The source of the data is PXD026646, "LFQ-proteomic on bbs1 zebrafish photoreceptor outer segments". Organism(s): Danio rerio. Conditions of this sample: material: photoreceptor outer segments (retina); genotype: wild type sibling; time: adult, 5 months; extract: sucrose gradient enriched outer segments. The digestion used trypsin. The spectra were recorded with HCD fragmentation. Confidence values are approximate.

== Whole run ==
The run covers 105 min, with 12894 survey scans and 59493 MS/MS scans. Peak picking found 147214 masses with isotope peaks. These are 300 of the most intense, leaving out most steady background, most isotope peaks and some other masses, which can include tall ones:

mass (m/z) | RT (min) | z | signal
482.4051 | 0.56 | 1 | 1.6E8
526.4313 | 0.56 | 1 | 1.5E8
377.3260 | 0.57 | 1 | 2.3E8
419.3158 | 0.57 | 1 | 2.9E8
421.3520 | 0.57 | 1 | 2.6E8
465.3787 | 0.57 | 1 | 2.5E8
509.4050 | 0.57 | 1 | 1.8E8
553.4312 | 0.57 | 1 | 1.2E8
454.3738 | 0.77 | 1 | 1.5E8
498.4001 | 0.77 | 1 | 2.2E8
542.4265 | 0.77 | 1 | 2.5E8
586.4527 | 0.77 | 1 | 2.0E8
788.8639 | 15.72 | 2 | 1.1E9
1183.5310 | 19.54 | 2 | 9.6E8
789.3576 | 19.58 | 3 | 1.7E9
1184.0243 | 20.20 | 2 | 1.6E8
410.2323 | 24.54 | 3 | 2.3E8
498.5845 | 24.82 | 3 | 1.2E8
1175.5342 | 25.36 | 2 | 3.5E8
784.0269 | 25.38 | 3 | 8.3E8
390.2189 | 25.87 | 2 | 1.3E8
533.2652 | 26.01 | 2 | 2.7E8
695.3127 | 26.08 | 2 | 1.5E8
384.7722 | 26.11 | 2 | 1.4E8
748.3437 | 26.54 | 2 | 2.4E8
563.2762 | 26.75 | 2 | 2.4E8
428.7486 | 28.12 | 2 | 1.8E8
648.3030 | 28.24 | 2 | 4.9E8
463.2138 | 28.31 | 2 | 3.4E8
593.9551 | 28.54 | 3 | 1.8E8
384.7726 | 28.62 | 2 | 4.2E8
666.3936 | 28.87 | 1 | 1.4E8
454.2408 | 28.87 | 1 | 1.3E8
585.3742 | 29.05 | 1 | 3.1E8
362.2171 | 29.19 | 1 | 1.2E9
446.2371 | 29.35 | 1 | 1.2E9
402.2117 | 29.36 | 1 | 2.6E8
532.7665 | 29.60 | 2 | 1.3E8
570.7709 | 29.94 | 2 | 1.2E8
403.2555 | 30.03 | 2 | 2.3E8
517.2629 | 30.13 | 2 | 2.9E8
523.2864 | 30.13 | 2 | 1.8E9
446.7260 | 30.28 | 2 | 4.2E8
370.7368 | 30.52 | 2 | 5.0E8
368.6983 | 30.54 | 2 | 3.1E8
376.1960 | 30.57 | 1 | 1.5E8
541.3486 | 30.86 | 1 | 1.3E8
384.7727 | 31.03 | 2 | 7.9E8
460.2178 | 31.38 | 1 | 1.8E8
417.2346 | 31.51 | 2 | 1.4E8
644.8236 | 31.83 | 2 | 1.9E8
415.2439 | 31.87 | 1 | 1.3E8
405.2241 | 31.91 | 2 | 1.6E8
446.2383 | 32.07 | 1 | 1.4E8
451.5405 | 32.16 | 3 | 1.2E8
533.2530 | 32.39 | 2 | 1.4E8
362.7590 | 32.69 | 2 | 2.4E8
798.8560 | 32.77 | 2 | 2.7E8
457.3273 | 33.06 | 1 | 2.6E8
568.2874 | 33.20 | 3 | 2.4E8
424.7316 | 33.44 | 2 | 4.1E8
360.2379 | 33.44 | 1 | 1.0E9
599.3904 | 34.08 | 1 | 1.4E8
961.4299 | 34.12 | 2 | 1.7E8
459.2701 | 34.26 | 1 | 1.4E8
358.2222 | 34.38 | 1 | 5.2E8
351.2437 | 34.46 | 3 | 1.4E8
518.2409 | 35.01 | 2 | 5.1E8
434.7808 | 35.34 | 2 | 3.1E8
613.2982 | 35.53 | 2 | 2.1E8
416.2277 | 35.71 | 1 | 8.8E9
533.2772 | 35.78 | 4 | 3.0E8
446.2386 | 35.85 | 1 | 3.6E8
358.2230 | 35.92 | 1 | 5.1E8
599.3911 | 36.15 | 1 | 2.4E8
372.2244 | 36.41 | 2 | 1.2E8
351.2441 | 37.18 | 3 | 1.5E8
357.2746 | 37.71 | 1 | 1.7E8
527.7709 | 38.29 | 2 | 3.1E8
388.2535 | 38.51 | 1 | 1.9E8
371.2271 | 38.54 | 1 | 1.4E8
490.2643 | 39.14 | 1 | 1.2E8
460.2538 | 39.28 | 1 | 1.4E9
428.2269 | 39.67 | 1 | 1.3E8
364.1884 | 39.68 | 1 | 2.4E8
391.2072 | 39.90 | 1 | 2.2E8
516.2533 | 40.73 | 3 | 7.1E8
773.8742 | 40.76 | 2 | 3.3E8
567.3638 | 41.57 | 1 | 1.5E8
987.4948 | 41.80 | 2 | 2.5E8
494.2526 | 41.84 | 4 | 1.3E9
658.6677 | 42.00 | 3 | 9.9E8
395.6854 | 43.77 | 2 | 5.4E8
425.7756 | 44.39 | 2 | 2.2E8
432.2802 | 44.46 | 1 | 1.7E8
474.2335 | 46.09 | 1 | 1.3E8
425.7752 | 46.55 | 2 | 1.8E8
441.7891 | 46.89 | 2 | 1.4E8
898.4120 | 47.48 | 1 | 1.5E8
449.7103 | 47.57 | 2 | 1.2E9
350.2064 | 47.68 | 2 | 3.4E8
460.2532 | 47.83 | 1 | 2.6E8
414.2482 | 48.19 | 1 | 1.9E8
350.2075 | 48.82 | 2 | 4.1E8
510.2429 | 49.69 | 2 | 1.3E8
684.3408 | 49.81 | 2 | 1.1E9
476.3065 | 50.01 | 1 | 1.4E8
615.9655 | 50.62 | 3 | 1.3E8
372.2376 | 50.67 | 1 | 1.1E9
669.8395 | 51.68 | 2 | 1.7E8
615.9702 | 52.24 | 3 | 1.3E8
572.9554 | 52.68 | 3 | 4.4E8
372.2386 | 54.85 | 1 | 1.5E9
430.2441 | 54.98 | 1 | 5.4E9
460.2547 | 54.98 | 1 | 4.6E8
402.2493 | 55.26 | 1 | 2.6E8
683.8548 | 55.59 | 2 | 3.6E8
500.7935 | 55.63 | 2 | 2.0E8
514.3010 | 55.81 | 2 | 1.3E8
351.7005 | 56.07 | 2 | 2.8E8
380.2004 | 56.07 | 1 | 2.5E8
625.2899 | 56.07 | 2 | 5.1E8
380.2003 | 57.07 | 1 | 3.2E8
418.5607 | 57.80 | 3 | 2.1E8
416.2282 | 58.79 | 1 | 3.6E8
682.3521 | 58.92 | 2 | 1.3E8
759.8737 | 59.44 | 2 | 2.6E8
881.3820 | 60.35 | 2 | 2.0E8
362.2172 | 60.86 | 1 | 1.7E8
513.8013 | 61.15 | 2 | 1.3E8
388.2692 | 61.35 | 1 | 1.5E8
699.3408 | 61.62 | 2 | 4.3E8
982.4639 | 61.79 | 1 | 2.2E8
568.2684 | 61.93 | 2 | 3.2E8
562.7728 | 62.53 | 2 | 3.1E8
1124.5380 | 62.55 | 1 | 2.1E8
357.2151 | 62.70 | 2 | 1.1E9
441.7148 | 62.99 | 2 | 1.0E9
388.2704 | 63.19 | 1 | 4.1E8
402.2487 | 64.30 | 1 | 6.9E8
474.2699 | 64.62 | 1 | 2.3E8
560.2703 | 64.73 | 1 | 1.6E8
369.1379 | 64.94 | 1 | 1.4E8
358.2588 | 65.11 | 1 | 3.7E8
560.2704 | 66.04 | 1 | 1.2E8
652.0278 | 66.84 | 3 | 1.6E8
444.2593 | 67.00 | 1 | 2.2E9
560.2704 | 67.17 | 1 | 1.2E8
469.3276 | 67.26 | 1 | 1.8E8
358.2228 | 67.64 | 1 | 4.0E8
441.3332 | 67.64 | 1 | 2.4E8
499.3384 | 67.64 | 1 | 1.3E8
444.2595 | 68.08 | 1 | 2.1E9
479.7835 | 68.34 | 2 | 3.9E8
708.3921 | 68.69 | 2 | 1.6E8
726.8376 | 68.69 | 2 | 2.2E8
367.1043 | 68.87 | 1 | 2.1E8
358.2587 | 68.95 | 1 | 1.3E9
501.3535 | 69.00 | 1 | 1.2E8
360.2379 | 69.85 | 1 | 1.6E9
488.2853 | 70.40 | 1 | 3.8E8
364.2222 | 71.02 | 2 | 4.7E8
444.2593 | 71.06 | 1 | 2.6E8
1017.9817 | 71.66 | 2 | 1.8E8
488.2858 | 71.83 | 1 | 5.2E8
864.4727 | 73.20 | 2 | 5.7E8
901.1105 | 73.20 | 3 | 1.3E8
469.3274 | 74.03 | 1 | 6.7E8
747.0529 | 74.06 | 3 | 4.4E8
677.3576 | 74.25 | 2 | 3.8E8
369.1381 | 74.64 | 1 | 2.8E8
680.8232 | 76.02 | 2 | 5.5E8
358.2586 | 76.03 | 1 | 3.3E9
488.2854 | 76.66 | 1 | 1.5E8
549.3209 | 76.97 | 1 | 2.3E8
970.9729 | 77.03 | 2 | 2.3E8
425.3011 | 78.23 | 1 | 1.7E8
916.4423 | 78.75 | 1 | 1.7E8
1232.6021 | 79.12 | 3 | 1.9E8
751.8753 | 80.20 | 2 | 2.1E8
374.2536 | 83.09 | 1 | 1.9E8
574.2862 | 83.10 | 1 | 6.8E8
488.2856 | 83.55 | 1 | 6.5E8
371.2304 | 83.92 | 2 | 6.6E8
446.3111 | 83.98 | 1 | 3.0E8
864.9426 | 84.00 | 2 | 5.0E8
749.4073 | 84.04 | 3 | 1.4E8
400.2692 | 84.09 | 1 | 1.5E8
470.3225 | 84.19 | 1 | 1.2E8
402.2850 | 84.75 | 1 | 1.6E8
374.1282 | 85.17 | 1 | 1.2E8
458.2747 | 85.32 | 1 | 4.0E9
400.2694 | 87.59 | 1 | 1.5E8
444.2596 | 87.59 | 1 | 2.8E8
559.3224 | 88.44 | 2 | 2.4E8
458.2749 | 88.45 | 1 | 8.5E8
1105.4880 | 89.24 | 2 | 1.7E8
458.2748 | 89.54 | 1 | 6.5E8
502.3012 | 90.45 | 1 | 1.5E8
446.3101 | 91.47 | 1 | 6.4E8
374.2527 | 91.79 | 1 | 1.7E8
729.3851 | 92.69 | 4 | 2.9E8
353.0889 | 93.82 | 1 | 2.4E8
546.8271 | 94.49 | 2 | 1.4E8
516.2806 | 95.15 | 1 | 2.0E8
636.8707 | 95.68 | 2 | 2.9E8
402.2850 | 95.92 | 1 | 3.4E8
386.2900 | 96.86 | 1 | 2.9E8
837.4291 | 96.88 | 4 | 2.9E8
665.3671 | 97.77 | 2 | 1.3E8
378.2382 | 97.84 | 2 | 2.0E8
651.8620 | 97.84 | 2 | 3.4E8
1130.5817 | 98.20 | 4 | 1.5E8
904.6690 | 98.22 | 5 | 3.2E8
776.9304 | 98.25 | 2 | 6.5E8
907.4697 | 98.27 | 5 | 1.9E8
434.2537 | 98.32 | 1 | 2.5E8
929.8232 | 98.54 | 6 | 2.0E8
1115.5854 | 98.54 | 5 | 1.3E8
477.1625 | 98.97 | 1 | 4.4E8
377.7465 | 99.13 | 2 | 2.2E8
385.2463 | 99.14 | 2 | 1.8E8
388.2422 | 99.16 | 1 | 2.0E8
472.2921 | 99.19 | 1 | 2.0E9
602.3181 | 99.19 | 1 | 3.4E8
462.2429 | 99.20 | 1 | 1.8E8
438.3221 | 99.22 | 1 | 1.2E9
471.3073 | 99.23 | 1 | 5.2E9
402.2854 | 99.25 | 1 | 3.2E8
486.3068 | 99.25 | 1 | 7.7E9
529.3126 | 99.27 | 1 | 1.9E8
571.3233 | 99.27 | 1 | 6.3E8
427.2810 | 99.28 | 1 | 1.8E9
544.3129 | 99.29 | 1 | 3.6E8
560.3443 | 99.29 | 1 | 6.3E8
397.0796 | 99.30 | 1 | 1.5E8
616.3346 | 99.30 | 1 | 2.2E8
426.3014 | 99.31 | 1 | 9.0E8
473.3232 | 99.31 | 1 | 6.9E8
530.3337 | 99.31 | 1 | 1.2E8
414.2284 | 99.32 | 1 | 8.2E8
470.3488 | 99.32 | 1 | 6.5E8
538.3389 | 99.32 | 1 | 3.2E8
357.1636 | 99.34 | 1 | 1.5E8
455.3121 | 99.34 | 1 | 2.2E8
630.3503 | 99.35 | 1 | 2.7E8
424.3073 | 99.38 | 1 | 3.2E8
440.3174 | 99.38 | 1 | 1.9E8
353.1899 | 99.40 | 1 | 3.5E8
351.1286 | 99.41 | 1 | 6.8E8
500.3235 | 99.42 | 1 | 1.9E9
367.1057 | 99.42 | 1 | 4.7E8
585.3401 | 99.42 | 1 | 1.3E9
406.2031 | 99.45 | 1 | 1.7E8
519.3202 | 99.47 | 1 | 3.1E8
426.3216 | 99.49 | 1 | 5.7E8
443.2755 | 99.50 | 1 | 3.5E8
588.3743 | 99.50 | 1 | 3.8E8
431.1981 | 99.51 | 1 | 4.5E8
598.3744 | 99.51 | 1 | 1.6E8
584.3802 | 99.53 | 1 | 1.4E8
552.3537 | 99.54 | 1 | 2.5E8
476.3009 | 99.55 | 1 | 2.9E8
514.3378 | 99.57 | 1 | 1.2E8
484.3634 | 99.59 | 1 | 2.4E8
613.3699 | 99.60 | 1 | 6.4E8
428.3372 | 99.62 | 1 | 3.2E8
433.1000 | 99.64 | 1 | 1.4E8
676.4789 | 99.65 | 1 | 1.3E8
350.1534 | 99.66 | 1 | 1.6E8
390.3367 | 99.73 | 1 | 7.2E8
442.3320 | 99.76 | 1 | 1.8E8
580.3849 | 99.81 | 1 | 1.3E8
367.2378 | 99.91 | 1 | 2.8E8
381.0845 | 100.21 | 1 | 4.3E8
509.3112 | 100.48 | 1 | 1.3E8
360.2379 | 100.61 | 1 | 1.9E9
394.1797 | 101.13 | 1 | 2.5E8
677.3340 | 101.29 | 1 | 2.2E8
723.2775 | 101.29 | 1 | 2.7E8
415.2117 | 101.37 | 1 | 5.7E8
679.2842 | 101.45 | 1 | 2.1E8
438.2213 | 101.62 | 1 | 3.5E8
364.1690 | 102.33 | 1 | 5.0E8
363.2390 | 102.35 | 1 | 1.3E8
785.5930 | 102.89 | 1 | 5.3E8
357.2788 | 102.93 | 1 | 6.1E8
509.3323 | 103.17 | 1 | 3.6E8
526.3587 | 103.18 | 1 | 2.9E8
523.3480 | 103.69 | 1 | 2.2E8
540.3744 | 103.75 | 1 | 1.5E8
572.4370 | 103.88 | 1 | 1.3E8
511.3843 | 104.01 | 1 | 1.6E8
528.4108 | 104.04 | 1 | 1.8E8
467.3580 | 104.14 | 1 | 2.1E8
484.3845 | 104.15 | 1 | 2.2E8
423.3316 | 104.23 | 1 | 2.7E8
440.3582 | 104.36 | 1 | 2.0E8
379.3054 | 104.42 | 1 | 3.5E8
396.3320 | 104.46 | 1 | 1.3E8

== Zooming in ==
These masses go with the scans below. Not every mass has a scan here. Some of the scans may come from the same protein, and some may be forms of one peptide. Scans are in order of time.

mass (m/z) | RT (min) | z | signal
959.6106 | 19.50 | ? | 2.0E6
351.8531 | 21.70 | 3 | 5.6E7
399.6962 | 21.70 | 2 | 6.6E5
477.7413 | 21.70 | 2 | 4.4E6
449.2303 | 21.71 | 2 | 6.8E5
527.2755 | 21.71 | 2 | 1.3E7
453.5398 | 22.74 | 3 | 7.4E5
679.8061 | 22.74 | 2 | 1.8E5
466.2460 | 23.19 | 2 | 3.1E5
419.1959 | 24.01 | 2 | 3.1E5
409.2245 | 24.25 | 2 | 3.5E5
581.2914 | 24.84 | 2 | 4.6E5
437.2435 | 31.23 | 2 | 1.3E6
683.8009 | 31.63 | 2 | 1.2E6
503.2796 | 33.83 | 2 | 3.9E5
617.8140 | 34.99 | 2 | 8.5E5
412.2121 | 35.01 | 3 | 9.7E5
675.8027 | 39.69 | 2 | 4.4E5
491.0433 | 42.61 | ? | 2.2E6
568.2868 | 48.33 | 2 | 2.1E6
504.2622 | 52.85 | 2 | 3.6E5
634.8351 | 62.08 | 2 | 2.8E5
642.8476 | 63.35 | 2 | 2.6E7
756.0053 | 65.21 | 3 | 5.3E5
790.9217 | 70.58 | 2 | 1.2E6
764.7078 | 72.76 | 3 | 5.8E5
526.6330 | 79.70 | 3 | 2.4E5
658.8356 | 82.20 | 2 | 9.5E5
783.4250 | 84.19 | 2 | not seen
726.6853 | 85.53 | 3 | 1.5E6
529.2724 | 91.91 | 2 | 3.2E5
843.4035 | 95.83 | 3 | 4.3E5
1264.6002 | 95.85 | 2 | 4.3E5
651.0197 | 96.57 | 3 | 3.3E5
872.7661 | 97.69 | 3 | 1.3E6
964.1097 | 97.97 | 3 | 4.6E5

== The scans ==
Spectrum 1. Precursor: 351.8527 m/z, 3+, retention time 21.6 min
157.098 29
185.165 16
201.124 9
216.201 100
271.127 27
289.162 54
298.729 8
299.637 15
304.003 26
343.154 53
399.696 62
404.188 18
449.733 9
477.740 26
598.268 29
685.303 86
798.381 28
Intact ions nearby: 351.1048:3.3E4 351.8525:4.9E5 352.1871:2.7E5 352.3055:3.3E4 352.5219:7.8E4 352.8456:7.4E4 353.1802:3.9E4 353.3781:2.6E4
Ranked matches:
#1 VGVLSGHDNR - confident
From: Guanine nucleotide-binding protein G(I)/G(S)/G(T) subunit beta-3b isoform X1 (gnb3b, A0AC58HXX6)
Identified fragments:
289.162 y2
404.188 y3
271.127 y4++
598.268 y5
299.637 y5++
685.303 y6
343.154 y6++
798.381 y7
399.696 y7++
477.740 y9++
157.098 b2
201.124 int LS

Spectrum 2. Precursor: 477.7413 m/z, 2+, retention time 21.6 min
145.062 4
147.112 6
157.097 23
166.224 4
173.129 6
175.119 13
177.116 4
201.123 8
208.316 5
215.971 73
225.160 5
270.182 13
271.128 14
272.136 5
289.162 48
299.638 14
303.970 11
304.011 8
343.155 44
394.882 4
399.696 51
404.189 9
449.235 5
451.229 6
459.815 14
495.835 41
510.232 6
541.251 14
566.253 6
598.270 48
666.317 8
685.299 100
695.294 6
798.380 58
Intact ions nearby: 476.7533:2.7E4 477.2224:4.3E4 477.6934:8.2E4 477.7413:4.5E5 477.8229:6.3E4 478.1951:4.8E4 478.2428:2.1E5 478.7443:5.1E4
Against scan 1, this peptide measures about 99.07 Da lighter. The two peak together, so the shorter may have broken off the longer in the ion source. Recurring here: scan 1's y3, y4++, y5, y5++, y6, y6++, y7 and y7++.
Ranked matches:
#1 GVLSGHDNR - confident
From: Guanine nucleotide-binding protein G(I)/G(S)/G(T) subunit beta-3b isoform X1 (gnb3b, A0AC58HXX6)
Identified fragments:
175.119 y1
289.162 y2
404.189 y3
541.251 y4
271.128 y4++
598.270 y5
299.638 y5++
685.299 y6
343.155 y6++
798.380 y7
399.696 y7++
449.235 y8++
157.097 b2
270.182 b3
666.317 b7
272.136 y2-NH3
145.062 int SG
173.129 int LS-CO
201.123 int LS

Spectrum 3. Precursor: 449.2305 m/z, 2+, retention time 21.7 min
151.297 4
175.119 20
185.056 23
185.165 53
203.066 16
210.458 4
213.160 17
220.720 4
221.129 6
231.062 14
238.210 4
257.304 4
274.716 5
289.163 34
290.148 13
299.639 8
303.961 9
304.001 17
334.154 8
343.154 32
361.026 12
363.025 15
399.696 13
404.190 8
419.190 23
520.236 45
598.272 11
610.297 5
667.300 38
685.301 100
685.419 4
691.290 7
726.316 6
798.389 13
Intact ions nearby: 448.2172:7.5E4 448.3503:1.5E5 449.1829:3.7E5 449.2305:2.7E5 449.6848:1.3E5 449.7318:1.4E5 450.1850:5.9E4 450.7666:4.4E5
Compared with scan 2, this peptide measures about 57.02 Da lighter. The two peak together, so the shorter may have broken off the longer in the ion source. Shared peaks include that scan's y2, y3, y5, y5++, y6, y6++, y7 and y7++. Moved by the same mass: scan 2's b3 to 213.160 (b2 here).
Ranked matches:
#1 VLSGHDNR - confident
From: Guanine nucleotide-binding protein G(I)/G(S)/G(T) subunit beta-3b isoform X1 (gnb3b, A0AC58HXX6)
Identified fragments:
175.119 y1
289.163 y2
404.190 y3
598.272 y5
299.639 y5++
685.301 y6
343.154 y6++
798.389 y7
399.696 y7++
213.160 b2
334.154 y6-H2O++
185.165 a2

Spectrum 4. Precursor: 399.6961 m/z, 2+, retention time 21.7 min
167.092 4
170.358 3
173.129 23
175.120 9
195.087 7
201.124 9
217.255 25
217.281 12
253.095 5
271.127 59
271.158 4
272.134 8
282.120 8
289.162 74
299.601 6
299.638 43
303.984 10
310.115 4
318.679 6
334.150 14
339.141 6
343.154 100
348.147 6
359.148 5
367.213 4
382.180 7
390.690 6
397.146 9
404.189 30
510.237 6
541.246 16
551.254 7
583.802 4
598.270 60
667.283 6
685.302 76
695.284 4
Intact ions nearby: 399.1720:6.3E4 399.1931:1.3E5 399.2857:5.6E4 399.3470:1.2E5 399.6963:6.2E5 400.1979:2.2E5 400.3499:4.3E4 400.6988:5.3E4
Against scan 3, the neutral mass is about 99.07 Da lighter. The two peak together, so the shorter may have broken off the longer in the ion source. Shared peaks include scan 3's y1, y2, y3, y5, y5++, y6 and y6++.
Ranked matches:
#1 LSGHDNR - confident
From: Guanine nucleotide-binding protein G(I)/G(S)/G(T) subunit beta-3b isoform X1 (gnb3b, A0AC58HXX6)
Identified fragments:
175.120 y1
289.162 y2
404.189 y3
541.246 y4
271.127 y4++
598.270 y5
299.638 y5++
685.302 y6
343.154 y6++
201.124 b2
272.134 y2-NH3
334.150 y6-H2O++
173.129 a2
390.690 precursor-H2O++
167.092 int GH-CO
195.087 int GH
253.095 int HD
282.120 int SGH
310.115 int GHD
397.146 int SGHD

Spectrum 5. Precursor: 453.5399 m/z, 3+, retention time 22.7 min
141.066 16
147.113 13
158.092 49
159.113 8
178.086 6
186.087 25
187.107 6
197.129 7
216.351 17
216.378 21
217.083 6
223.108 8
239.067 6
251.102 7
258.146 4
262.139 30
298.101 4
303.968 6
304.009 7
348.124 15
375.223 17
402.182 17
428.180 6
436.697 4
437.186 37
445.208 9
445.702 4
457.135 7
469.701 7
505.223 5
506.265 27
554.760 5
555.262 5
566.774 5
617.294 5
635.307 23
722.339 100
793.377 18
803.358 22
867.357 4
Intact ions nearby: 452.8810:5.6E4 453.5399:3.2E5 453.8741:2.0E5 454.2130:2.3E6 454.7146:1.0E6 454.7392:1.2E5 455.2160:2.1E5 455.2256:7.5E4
Ranked matches:
#1 YSVAAHM[Oxidation]DGTYK - probable
From: Transmembrane emp24 domain-containing protein 2 isoform X1 (tmed2, A0A8M9Q5S5)
Identified fragments:
147.113 y1
867.357 y7
469.701 y8++
505.223 y9++
554.760 y10++
251.102 b2
437.186 b8-H2O++
223.108 a2
555.262 y10++ iso1
Looks chimeric with: NASEMIDK/2 at m/z 454.21, with b2 186.087, y2 262.139, y3 375.223, y4 506.265, y5 635.307, y6 722.339, y7 793.377

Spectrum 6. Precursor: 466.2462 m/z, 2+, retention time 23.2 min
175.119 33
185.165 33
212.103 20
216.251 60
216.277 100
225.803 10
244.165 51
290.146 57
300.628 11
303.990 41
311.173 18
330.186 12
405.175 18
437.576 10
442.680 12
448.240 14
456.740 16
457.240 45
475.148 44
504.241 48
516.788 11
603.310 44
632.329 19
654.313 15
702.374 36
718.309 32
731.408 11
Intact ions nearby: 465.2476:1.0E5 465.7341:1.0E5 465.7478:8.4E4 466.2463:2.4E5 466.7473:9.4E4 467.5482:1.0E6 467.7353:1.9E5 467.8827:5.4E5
Ranked matches:
#1 QTVVVDDR - confident
From: [Pyruvate dehydrogenase [acetyl-transferring]]-phosphatase 2, mitochondrial (pdp2, A0A8M1P8M8)
Identified fragments:
175.119 y1
290.146 y2
405.175 y3
504.241 y4
603.310 y5
702.374 y6
212.103 b2-H2O
311.173 b3-H2O
457.240 precursor-H2O++

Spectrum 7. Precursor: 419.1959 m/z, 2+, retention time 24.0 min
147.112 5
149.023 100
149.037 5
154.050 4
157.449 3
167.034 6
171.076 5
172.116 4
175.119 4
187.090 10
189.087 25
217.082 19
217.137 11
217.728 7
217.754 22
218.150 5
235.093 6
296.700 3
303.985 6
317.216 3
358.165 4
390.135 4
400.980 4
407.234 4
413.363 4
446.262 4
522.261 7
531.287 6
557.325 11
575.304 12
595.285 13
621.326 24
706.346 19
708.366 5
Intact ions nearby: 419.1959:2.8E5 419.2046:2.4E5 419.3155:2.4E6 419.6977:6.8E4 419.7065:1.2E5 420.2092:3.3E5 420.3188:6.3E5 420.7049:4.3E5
Ranked matches:
#1 MMEEVAK - probable
From: Retinol dehydrogenase 8 (rdh8a, Q6PC70)
Identified fragments:
147.112 y1
218.150 y2
317.216 y3
446.262 y4
575.304 y5
706.346 y6
235.093 a2

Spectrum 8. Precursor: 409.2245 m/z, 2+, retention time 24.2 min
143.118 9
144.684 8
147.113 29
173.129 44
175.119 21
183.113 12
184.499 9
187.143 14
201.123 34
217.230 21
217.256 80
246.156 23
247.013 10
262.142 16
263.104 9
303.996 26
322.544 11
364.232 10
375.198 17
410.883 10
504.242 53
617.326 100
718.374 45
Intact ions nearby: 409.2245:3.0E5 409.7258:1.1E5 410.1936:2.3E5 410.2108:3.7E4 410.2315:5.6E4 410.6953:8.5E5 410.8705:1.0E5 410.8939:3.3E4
Ranked matches:
#1 VTIEEAR - confident
From: choline-phosphate cytidylyltransferase (pcyt1aa, A0A8M9Q8R8)
Identified fragments:
175.119 y1
246.156 y2
375.198 y3
504.242 y4
617.326 y5
718.374 y6
201.123 b2
183.113 b2-H2O
173.129 a2

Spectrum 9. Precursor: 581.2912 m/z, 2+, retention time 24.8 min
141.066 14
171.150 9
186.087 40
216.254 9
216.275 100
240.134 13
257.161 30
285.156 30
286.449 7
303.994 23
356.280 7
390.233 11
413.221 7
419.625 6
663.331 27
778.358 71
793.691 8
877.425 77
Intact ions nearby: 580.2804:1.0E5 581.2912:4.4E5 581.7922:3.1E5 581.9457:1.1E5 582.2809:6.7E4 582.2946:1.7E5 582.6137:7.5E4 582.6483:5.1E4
Ranked matches:
#1 GGAVVDTGDSGVK - probable
From: Monocarboxylate transporter 4 isoform X1 (slc16a3b, A0AC58GUW3)
Identified fragments:
390.233 y4
663.331 y7
778.358 y8
877.425 y9
186.087 b3
285.156 b4
257.161 a4

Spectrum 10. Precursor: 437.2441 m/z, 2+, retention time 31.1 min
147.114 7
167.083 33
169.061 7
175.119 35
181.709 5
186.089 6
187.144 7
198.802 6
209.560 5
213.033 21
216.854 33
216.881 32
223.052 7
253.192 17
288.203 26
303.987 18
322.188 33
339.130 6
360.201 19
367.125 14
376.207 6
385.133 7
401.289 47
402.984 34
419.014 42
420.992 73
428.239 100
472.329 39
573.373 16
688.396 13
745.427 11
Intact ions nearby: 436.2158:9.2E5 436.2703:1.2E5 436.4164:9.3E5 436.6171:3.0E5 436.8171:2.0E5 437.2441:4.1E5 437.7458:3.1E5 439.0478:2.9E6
Ranked matches:
#1 QGDTALLR - confident
From: Neuronal growth regulator 1 (negr1, A0A8M3B3I9)
Identified fragments:
175.119 y1
288.203 y2
401.289 y3
472.329 y4
573.373 y5
688.396 y6
745.427 y7
186.089 b2
169.061 b2-NH3
385.133 b4-NH3
428.239 precursor-H2O++

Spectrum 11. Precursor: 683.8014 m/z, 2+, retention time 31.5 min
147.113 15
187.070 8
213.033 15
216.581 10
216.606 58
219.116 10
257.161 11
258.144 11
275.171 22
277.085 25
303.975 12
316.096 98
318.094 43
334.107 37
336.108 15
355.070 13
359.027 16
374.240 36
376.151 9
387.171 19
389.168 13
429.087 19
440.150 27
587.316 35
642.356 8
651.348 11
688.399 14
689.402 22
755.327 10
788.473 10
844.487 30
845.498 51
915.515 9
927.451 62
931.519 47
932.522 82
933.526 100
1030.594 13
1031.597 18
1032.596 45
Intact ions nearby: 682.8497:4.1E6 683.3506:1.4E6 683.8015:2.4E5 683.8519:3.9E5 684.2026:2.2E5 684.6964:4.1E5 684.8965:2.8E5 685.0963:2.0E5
Ranked matches:
#1 M[Oxidation]EYPGADPDTVR - probable
From: Retinol dehydrogenase 8 (rdh8a, Q6PC70)
Identified fragments:
587.316 y5
927.451 y9
277.085 b2
440.150 b3
257.161 y2-NH3
376.151 b3-CH4SO
Looks chimeric with: EGM[Oxidation]VSGVNTVVQK/2 at m/z 682.35, with y1 147.113, b2 187.070, y2 275.171, b3 334.107, y3 374.240, y6 688.399, y8 844.487, y9 931.519, y10 1030.594

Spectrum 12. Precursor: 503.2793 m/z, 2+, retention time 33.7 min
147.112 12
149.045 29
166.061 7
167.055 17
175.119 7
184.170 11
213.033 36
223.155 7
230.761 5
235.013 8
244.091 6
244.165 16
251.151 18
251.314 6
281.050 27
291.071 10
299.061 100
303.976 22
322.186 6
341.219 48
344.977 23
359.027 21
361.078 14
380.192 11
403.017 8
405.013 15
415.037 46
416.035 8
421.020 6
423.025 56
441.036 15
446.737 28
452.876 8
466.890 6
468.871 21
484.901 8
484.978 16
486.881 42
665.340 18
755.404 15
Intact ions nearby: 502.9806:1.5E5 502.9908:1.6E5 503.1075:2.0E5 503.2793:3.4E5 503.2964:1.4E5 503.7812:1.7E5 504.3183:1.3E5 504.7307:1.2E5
Ranked matches:
#1 IHEWVPPK - confident
From: NADH dehydrogenase [ubiquinone] 1 alpha subcomplex subunit 12 (ndufa12, Q498W6)
Identified fragments:
147.112 y1
244.165 y2
341.219 y3
755.404 y6
446.737 y7++
251.151 b2
380.192 b3
665.340 b5
223.155 a2

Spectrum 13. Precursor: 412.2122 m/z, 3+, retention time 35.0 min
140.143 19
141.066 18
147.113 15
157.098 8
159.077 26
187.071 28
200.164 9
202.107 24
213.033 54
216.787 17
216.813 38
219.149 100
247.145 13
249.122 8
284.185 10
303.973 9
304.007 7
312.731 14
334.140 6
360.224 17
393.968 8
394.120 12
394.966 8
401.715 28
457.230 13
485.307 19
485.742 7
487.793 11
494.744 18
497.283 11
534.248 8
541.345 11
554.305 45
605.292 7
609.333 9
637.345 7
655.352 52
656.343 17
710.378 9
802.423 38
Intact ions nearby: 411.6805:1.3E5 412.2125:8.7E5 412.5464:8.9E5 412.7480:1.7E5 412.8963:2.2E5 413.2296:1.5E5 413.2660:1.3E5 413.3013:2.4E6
Ranked matches:
#1 FVGEFTGHGGVK - confident
From: NADH dehydrogenase [ubiquinone] 1 alpha subcomplex subunit 12 (ndufa12, Q498W6)
Identified fragments:
147.113 y1
360.224 y4
497.283 y5
554.305 y6
655.352 y7
802.423 y8
401.715 y8++
494.744 y10++
247.145 b2
637.345 y7-H2O
457.230 y9-H2O++
485.742 y10-H2O++
219.149 a2
141.066 int TG-H2O
157.098 int VG
159.077 int TG
187.071 int GE
249.122 int FT
334.140 int GEF

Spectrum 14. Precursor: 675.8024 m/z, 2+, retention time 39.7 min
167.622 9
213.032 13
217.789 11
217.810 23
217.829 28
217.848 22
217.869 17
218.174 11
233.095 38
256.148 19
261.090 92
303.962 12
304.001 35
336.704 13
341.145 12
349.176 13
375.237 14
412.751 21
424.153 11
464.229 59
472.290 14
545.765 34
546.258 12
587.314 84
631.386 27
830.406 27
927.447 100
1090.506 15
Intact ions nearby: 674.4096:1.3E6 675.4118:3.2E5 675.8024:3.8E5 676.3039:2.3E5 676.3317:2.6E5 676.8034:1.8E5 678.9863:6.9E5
Relative to scan 11, the neutral mass is about 16.00 Da lighter. Shared peaks include scan 11's y5 and y9. Moved by the same mass: that scan's b2 to 261.090, b3 to 424.153.
Ranked matches:
#1 MEYPGADPDTVR - probable
From: Retinol dehydrogenase 8 (rdh8a, Q6PC70)
Identified fragments:
375.237 y3
587.314 y5
830.406 y8
927.447 y9
464.229 y9++
1090.506 y10
545.765 y10++
261.090 b2
424.153 b3
233.095 a2
341.145 int PGAD

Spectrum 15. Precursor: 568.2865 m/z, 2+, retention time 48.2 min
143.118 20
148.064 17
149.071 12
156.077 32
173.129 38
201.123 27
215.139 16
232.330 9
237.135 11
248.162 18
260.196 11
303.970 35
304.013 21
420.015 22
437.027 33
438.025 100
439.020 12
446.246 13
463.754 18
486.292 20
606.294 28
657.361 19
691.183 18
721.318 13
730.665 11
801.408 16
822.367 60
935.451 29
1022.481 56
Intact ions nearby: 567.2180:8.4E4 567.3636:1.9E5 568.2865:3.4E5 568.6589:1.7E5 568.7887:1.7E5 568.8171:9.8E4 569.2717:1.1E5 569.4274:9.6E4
Ranked matches:
#1 ISITDC[Carbamidomethyl]GELK - confident
From: Peptidyl-prolyl cis-trans isomerase (ppifb, Q3B738)
Identified fragments:
260.196 y2
606.294 y5
721.318 y6
822.367 y7
935.451 y8
1022.481 y9
201.123 b2
173.129 a2

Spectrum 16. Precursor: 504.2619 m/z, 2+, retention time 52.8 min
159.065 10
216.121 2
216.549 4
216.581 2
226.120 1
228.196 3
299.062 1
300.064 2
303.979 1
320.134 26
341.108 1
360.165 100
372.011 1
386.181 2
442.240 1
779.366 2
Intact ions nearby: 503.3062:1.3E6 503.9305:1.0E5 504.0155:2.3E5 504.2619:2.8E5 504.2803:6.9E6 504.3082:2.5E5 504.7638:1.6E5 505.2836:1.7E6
Ranked matches: unidentified

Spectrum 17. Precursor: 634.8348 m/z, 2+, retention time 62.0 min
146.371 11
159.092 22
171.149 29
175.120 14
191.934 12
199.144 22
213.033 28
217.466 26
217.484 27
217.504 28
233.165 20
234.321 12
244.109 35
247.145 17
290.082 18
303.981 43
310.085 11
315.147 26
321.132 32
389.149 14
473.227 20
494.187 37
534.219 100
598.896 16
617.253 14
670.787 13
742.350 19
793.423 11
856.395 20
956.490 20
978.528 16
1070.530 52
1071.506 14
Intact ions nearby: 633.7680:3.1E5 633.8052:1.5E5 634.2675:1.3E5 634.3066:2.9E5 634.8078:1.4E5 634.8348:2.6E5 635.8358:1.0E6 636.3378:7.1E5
Ranked matches:
#1 VVTLNQEYFR - probable
From: Small ribosomal subunit protein mS34 isoform X1 (mrps34, A0AC58IZU3)
Identified fragments:
175.120 y1
742.350 y5
856.395 y6
1070.530 y8
199.144 b2
171.149 a2

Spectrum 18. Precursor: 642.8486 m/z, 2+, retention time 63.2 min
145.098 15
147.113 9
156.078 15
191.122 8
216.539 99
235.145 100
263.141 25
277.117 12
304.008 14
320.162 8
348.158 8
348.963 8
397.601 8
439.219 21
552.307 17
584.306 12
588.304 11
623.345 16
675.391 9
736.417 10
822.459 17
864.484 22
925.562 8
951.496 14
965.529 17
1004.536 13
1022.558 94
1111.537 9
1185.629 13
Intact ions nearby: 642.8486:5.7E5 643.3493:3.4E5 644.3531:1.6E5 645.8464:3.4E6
Ranked matches:
#1 VYGTGALALYEK - confident
From: ATP synthase subunit gamma (atp5f1c, A0A8M1P526)
Identified fragments:
147.113 y1
439.219 y3
552.307 y4
623.345 y5
736.417 y6
864.484 y8
965.529 y9
1022.558 y10
1185.629 y11
263.141 b2
320.162 b3
1004.536 y10-H2O
584.306 y11-H2O++
235.145 a2

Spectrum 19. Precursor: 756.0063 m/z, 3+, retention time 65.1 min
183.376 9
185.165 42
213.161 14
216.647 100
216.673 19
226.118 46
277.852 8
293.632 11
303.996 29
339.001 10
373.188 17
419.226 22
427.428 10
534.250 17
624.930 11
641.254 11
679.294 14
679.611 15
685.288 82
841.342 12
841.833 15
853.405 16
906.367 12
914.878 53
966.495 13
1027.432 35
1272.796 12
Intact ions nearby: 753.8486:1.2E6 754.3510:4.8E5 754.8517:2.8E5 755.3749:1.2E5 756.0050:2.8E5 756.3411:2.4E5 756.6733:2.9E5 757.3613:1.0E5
Ranked matches:
#1 VIPQFMC[Carbamidomethyl]QGGDFTNHN[Deamidated]GTGGK - probable
From: Peptidyl-prolyl cis-trans isomerase (ppifb, Q3B738)
Identified fragments:
419.226 y5
534.250 y6
841.342 y16++
914.878 y17++
1027.432 y19++
685.288 y19+++
213.161 b2
906.367 y17-NH3++
185.165 a2
373.188 int PQF

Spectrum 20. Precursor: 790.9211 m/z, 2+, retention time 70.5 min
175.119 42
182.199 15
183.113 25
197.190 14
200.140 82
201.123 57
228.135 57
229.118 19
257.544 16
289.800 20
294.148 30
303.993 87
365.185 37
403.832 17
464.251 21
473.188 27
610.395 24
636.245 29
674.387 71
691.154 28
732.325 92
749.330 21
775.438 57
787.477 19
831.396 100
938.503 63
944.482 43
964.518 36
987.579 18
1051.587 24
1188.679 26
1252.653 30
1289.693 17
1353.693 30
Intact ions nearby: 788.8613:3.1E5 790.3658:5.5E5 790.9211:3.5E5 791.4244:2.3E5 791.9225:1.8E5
Ranked matches:
#1 NLTNSLYTPIVAM[Oxidation]K - confident
From: Retinol dehydrogenase 8 (rdh8a, Q6PC70)
Identified fragments:
294.148 y2
365.185 y3
464.251 y4
674.387 y6
775.438 y7
938.503 y8
1051.587 y9
1252.653 y11
1353.693 y12
228.135 b2
610.395 y6-CH4SO
200.140 a2
Looks chimeric with: DIEDYIVAQENDR/2 at m/z 790.37, with y1 175.119, b2 229.118, b4 473.188, y6 732.325, b6 749.330, y7 831.396, y8 944.482

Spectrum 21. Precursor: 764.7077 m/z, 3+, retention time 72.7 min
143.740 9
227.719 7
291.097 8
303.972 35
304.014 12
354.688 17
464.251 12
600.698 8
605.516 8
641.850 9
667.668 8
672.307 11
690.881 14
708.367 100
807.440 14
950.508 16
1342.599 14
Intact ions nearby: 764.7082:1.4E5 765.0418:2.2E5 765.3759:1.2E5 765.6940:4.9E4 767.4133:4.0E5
Ranked matches:
#1 VHQINLSGTPDC[Carbamidomethyl]YVPFSTTR - possible
From: NADH dehydrogenase [ubiquinone] 1 alpha subcomplex subunit 12 (ndufa12, Q498W6), if the peptide is right
Identified fragments:
464.251 y4
708.367 y6
354.688 y6++
807.440 y7
1342.599 y11
950.508 b9

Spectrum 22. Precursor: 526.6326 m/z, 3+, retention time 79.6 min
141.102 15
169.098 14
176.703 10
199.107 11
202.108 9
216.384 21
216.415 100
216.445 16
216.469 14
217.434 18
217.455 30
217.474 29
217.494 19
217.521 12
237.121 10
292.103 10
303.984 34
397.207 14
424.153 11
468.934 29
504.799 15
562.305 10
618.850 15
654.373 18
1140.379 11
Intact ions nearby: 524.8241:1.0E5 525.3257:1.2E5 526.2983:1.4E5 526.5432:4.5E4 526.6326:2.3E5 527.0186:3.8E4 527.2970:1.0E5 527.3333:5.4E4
Ranked matches:
#1 ATPALDLNAATHLIR picked at isotope +1 - probable
From: [Pyruvate dehydrogenase [acetyl-transferring]]-phosphatase 2, mitochondrial (pdp2, A0A8M1P8M8)
Identified fragments:
504.799 y9++
562.305 y10++
618.850 y11++
654.373 y12++
468.934 y13+++

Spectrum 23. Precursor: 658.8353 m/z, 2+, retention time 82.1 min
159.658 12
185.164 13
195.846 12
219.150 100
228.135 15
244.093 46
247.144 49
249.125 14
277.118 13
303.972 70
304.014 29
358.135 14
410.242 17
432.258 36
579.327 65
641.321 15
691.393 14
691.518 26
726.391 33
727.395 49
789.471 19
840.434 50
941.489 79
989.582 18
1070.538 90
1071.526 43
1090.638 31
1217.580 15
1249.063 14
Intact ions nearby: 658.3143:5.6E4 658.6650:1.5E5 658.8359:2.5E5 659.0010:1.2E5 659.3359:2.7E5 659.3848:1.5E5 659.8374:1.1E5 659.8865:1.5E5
Ranked matches:
#1 VFETNFFGTVR - confident
From: Retinol dehydrogenase 8 (rdh8a, Q6PC70)
Identified fragments:
432.258 y4
579.327 y5
726.391 y6
840.434 y7
941.489 y8
1070.538 y9
1217.580 y10
247.144 b2
219.150 a2
249.125 int FE-CO
277.118 int FE

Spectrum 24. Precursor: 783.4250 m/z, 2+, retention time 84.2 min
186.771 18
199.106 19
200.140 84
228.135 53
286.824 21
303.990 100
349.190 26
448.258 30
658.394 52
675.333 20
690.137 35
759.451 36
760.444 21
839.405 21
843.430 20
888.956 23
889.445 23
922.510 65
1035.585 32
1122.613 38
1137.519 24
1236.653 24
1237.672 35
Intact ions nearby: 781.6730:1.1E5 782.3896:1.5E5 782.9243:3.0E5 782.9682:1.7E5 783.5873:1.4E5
Ranked matches:
#1 NLTNSLYTPIVAMK picked at isotope +1 - confident
From: Retinol dehydrogenase 8 (rdh8a, Q6PC70)
Identified fragments:
349.190 y3
448.258 y4
658.394 y6
759.451 y7
922.510 y8
1035.585 y9
1122.613 y10
1236.653 y11
228.135 b2
889.445 b8-H2O
200.140 a2
199.106 int TP

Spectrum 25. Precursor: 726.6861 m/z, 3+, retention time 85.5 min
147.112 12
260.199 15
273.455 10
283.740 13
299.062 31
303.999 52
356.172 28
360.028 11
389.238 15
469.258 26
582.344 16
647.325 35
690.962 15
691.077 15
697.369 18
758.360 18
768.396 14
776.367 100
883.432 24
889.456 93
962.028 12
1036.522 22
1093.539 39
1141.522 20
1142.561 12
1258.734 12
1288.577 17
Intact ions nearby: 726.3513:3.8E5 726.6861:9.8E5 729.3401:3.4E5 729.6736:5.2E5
Ranked matches:
#1 AFHLLDADNSGFIEEEELK picked at isotope +1 - confident
From: Parvalbumin 6 isoform X1 (pvalb6, A0AC58IIH2)
Identified fragments:
147.112 y1
260.199 y2
389.238 y3
647.325 y5
776.367 y6
889.456 y7
1036.522 y8
1093.539 y9
356.172 b3
469.258 b4
582.344 b5
697.369 b6
768.396 b7
883.432 b8
1141.522 b11
1288.577 b12
758.360 y6-H2O

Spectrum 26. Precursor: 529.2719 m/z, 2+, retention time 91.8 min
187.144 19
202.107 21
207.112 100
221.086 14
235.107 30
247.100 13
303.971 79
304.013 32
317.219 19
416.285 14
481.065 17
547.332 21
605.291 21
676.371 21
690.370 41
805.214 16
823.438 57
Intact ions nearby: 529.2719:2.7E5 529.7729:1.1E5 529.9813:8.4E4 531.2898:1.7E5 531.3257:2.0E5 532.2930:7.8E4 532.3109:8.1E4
Ranked matches:
#1 SFFEMVGLK - confident
From: Parvalbumin 6 isoform X1 (pvalb6, A0AC58IIH2)
Identified fragments:
317.219 y3
416.285 y4
547.332 y5
676.371 y6
823.438 y7
235.107 b2
207.112 a2

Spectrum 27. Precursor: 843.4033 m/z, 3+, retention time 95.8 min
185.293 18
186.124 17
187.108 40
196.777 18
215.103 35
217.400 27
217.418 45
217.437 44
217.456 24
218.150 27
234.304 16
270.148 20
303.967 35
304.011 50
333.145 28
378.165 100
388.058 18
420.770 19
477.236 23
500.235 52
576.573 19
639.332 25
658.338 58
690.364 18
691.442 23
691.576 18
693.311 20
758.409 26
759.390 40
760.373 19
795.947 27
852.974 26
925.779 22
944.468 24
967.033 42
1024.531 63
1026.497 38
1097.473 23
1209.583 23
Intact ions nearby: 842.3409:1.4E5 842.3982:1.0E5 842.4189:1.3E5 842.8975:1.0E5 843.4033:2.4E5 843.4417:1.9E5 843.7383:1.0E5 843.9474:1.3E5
Ranked matches:
#1 DVYVPSSIDIFEAM[Oxidation]GQTPDDIAK picked at isotope +1 - probable
From: Retinol dehydrogenase 8 (rdh8a, Q6PC70)
Identified fragments:
218.150 y2
658.338 y6
759.390 y7
944.468 y9
215.103 b2
378.165 b3
477.236 b4
187.108 a2
500.235 int PSSID

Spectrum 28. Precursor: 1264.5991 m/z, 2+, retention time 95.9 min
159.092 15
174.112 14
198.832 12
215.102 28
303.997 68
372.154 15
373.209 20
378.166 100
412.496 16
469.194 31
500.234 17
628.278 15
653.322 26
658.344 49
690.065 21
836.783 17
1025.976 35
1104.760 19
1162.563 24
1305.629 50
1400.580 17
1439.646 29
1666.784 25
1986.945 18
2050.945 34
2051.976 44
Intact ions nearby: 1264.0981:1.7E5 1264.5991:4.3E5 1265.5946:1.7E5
Ranked matches:
#1 DVYVPSSIDIFEAM[Oxidation]GQTPDDIAK picked at isotope +1 - probable
From: Retinol dehydrogenase 8 (rdh8a, Q6PC70)
Identified fragments:
658.344 y6
1162.563 y11
1666.784 y15
2050.945 y19
1025.976 y19++
215.102 b2
378.166 b3
500.234 int PSSID

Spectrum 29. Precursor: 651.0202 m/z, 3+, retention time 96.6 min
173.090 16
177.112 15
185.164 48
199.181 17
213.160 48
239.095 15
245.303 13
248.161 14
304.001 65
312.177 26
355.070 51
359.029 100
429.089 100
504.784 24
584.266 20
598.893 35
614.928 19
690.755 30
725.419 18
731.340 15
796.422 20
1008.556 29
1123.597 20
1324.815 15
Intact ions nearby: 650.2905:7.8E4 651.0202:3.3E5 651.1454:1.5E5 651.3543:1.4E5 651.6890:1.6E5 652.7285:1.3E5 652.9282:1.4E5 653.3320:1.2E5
Ranked matches:
#1 IVFPNGSIDPWHALGVTK - probable
From: Serine protease 16 (prss59, F1Q7G9)
Identified fragments:
248.161 y2
725.419 y7
1008.556 y9
504.784 y9++
1123.597 y10
796.422 y15++
213.160 b2
185.164 a2
584.266 int PNGSID

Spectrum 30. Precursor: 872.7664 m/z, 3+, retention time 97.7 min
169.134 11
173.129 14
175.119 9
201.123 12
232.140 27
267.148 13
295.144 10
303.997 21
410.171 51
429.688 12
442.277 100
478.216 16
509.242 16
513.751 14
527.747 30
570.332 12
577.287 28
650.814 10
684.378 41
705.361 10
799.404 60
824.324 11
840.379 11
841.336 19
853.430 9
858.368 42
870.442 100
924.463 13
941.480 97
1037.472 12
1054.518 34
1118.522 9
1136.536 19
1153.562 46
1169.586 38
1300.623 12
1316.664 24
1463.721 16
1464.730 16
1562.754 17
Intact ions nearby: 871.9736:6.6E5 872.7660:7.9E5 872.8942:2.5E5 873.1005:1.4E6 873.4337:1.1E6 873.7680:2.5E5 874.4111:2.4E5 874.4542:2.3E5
Ranked matches:
#1 STGAQANNNPVVFFDIAADNQPLGR - confident
From: Peptidyl-prolyl cis-trans isomerase (ppifb, Q3B738)
Identified fragments:
175.119 y1
232.140 y2
442.277 y4
570.332 y5
684.378 y6
799.404 y7
870.442 y8
941.480 y9
1169.586 y11
1316.664 y12
1463.721 y13
858.368 b9
1153.562 b12
1300.623 b13
841.336 b9-NH3
1037.472 b11-NH3
1136.536 b12-NH3
267.148 int FF-CO
295.144 int FF
410.171 int FFD
509.242 int VFFD
705.361 int PVVFFD
1464.730 y13 iso1

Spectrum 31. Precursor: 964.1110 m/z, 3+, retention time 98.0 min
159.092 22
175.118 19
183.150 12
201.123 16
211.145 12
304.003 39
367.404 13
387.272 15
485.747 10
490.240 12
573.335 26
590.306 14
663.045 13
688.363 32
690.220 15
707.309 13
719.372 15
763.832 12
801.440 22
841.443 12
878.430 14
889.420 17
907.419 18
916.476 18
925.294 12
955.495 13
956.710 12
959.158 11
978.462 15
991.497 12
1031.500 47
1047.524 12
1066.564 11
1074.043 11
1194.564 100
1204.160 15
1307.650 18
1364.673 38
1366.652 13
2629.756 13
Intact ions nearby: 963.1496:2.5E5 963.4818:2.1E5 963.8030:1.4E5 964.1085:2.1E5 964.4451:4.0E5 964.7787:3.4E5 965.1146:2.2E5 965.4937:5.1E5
Ranked matches:
#1 PLYSMDTVASSENMGIYDDIDADVLR - confident
From: ATP synthase subunit gamma (atp5f1c, A0A8M1P526)
Identified fragments:
175.118 y1
387.272 y3
573.335 y5
688.363 y6
801.440 y7
916.476 y8
1031.500 y9
1194.564 y10
1307.650 y11
1364.673 y12
211.145 b2
707.309 b6
907.419 b8
978.462 b9
889.420 b8-H2O
183.150 a2
201.123 int TV

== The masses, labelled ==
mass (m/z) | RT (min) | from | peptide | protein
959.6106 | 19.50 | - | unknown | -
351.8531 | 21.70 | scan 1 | VGVLSGHDNR | gnb3b
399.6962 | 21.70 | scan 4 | LSGHDNR | gnb3b
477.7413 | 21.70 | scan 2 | GVLSGHDNR | gnb3b
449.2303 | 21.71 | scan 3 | VLSGHDNR | gnb3b
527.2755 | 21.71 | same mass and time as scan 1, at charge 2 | VGVLSGHDNR | gnb3b
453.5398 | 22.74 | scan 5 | YSVAAHM[Oxidation]DGTYK | tmed2
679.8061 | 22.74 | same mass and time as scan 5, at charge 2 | YSVAAHM[Oxidation]DGTYK | tmed2
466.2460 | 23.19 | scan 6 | QTVVVDDR | pdp2
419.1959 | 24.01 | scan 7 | MMEEVAK | rdh8a
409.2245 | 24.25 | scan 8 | VTIEEAR | pcyt1aa
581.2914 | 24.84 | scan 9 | GGAVVDTGDSGVK | slc16a3b
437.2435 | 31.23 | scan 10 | QGDTALLR | negr1
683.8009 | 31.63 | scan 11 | M[Oxidation]EYPGADPDTVR | rdh8a
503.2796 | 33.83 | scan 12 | IHEWVPPK | ndufa12
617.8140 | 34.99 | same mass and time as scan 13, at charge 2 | FVGEFTGHGGVK | ndufa12
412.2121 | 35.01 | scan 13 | FVGEFTGHGGVK | ndufa12
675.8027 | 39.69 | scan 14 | MEYPGADPDTVR | rdh8a
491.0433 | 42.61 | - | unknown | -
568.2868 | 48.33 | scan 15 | ISITDC[Carbamidomethyl]GELK | ppifb
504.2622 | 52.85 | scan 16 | unknown | -
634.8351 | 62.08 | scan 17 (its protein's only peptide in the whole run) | VVTLNQEYFR | mrps34 (rests on one peptide)
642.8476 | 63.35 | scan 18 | VYGTGALALYEK | atp5f1c
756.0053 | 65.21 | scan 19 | VIPQFMC[Carbamidomethyl]QGGDFTNHN[Deamidated]GTGGK | ppifb
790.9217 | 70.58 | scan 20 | NLTNSLYTPIVAM[Oxidation]K | rdh8a
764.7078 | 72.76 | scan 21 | VHQINLSGTPDC[Carbamidomethyl]YVPFSTTR (uncertain) | ndufa12, if the peptide is right
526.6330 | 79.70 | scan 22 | ATPALDLNAATHLIR picked at isotope +1 | pdp2
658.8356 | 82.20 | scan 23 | VFETNFFGTVR | rdh8a
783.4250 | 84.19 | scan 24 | NLTNSLYTPIVAMK picked at isotope +1 | rdh8a
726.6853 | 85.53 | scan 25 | AFHLLDADNSGFIEEEELK picked at isotope +1 | pvalb6
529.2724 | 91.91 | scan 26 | SFFEMVGLK | pvalb6
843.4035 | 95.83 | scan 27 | DVYVPSSIDIFEAM[Oxidation]GQTPDDIAK picked at isotope +1 | rdh8a
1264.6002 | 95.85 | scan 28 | DVYVPSSIDIFEAM[Oxidation]GQTPDDIAK picked at isotope +1 | rdh8a
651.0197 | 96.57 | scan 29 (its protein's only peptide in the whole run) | IVFPNGSIDPWHALGVTK | prss59 (rests on one peptide)
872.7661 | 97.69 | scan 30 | STGAQANNNPVVFFDIAADNQPLGR | ppifb
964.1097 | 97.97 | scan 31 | PLYSMDTVASSENMGIYDDIDADVLR | atp5f1c

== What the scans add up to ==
- Scans 1, 2, 3 and 4: 4 peptides of Guanine nucleotide-binding protein G(I)/G(S)/G(T) subunit beta-3b isoform X1 (gnb3b, A0AC58HXX6). These scans cover residues 303-312 of its 338 residues.
- Scans 6 and 22: 2 peptides of [Pyruvate dehydrogenase [acetyl-transferring]]-phosphatase 2, mitochondrial (pdp2, A0A8M1P8M8). These scans cover residues 331-338 and 463-477 of its 530 residues.
- Scans 7, 11, 14, 20, 23, 24, 27 and 28: 5 peptides of Retinol dehydrogenase 8 (rdh8a, Q6PC70). These scans cover residues 113-123, 199-217, 221-243 and 258-271 of its 318 residues.
- Scans 12 and 13: 2 peptides of NADH dehydrogenase [ubiquinone] 1 alpha subcomplex subunit 12 (ndufa12, Q498W6). These scans cover residues 11-22 and 135-142 of its 146 residues. Scan 21 may belong here too.
- Scans 15, 19 and 30: 3 peptides of Peptidyl-prolyl cis-trans isomerase (ppifb, Q3B738). These scans cover residues 22-46, 83-103 and 183-192 of its 192 residues.
- Scans 18 and 31: 2 peptides of ATP synthase subunit gamma (atp5f1c, A0A8M1P526). These scans cover residues 63-74 and 197-222 of its 293 residues.
- Scans 25 and 26: 2 peptides of Parvalbumin 6 isoform X1 (pvalb6, A0AC58IIH2). These scans cover residues 122-130 and 140-158 of its 202 residues.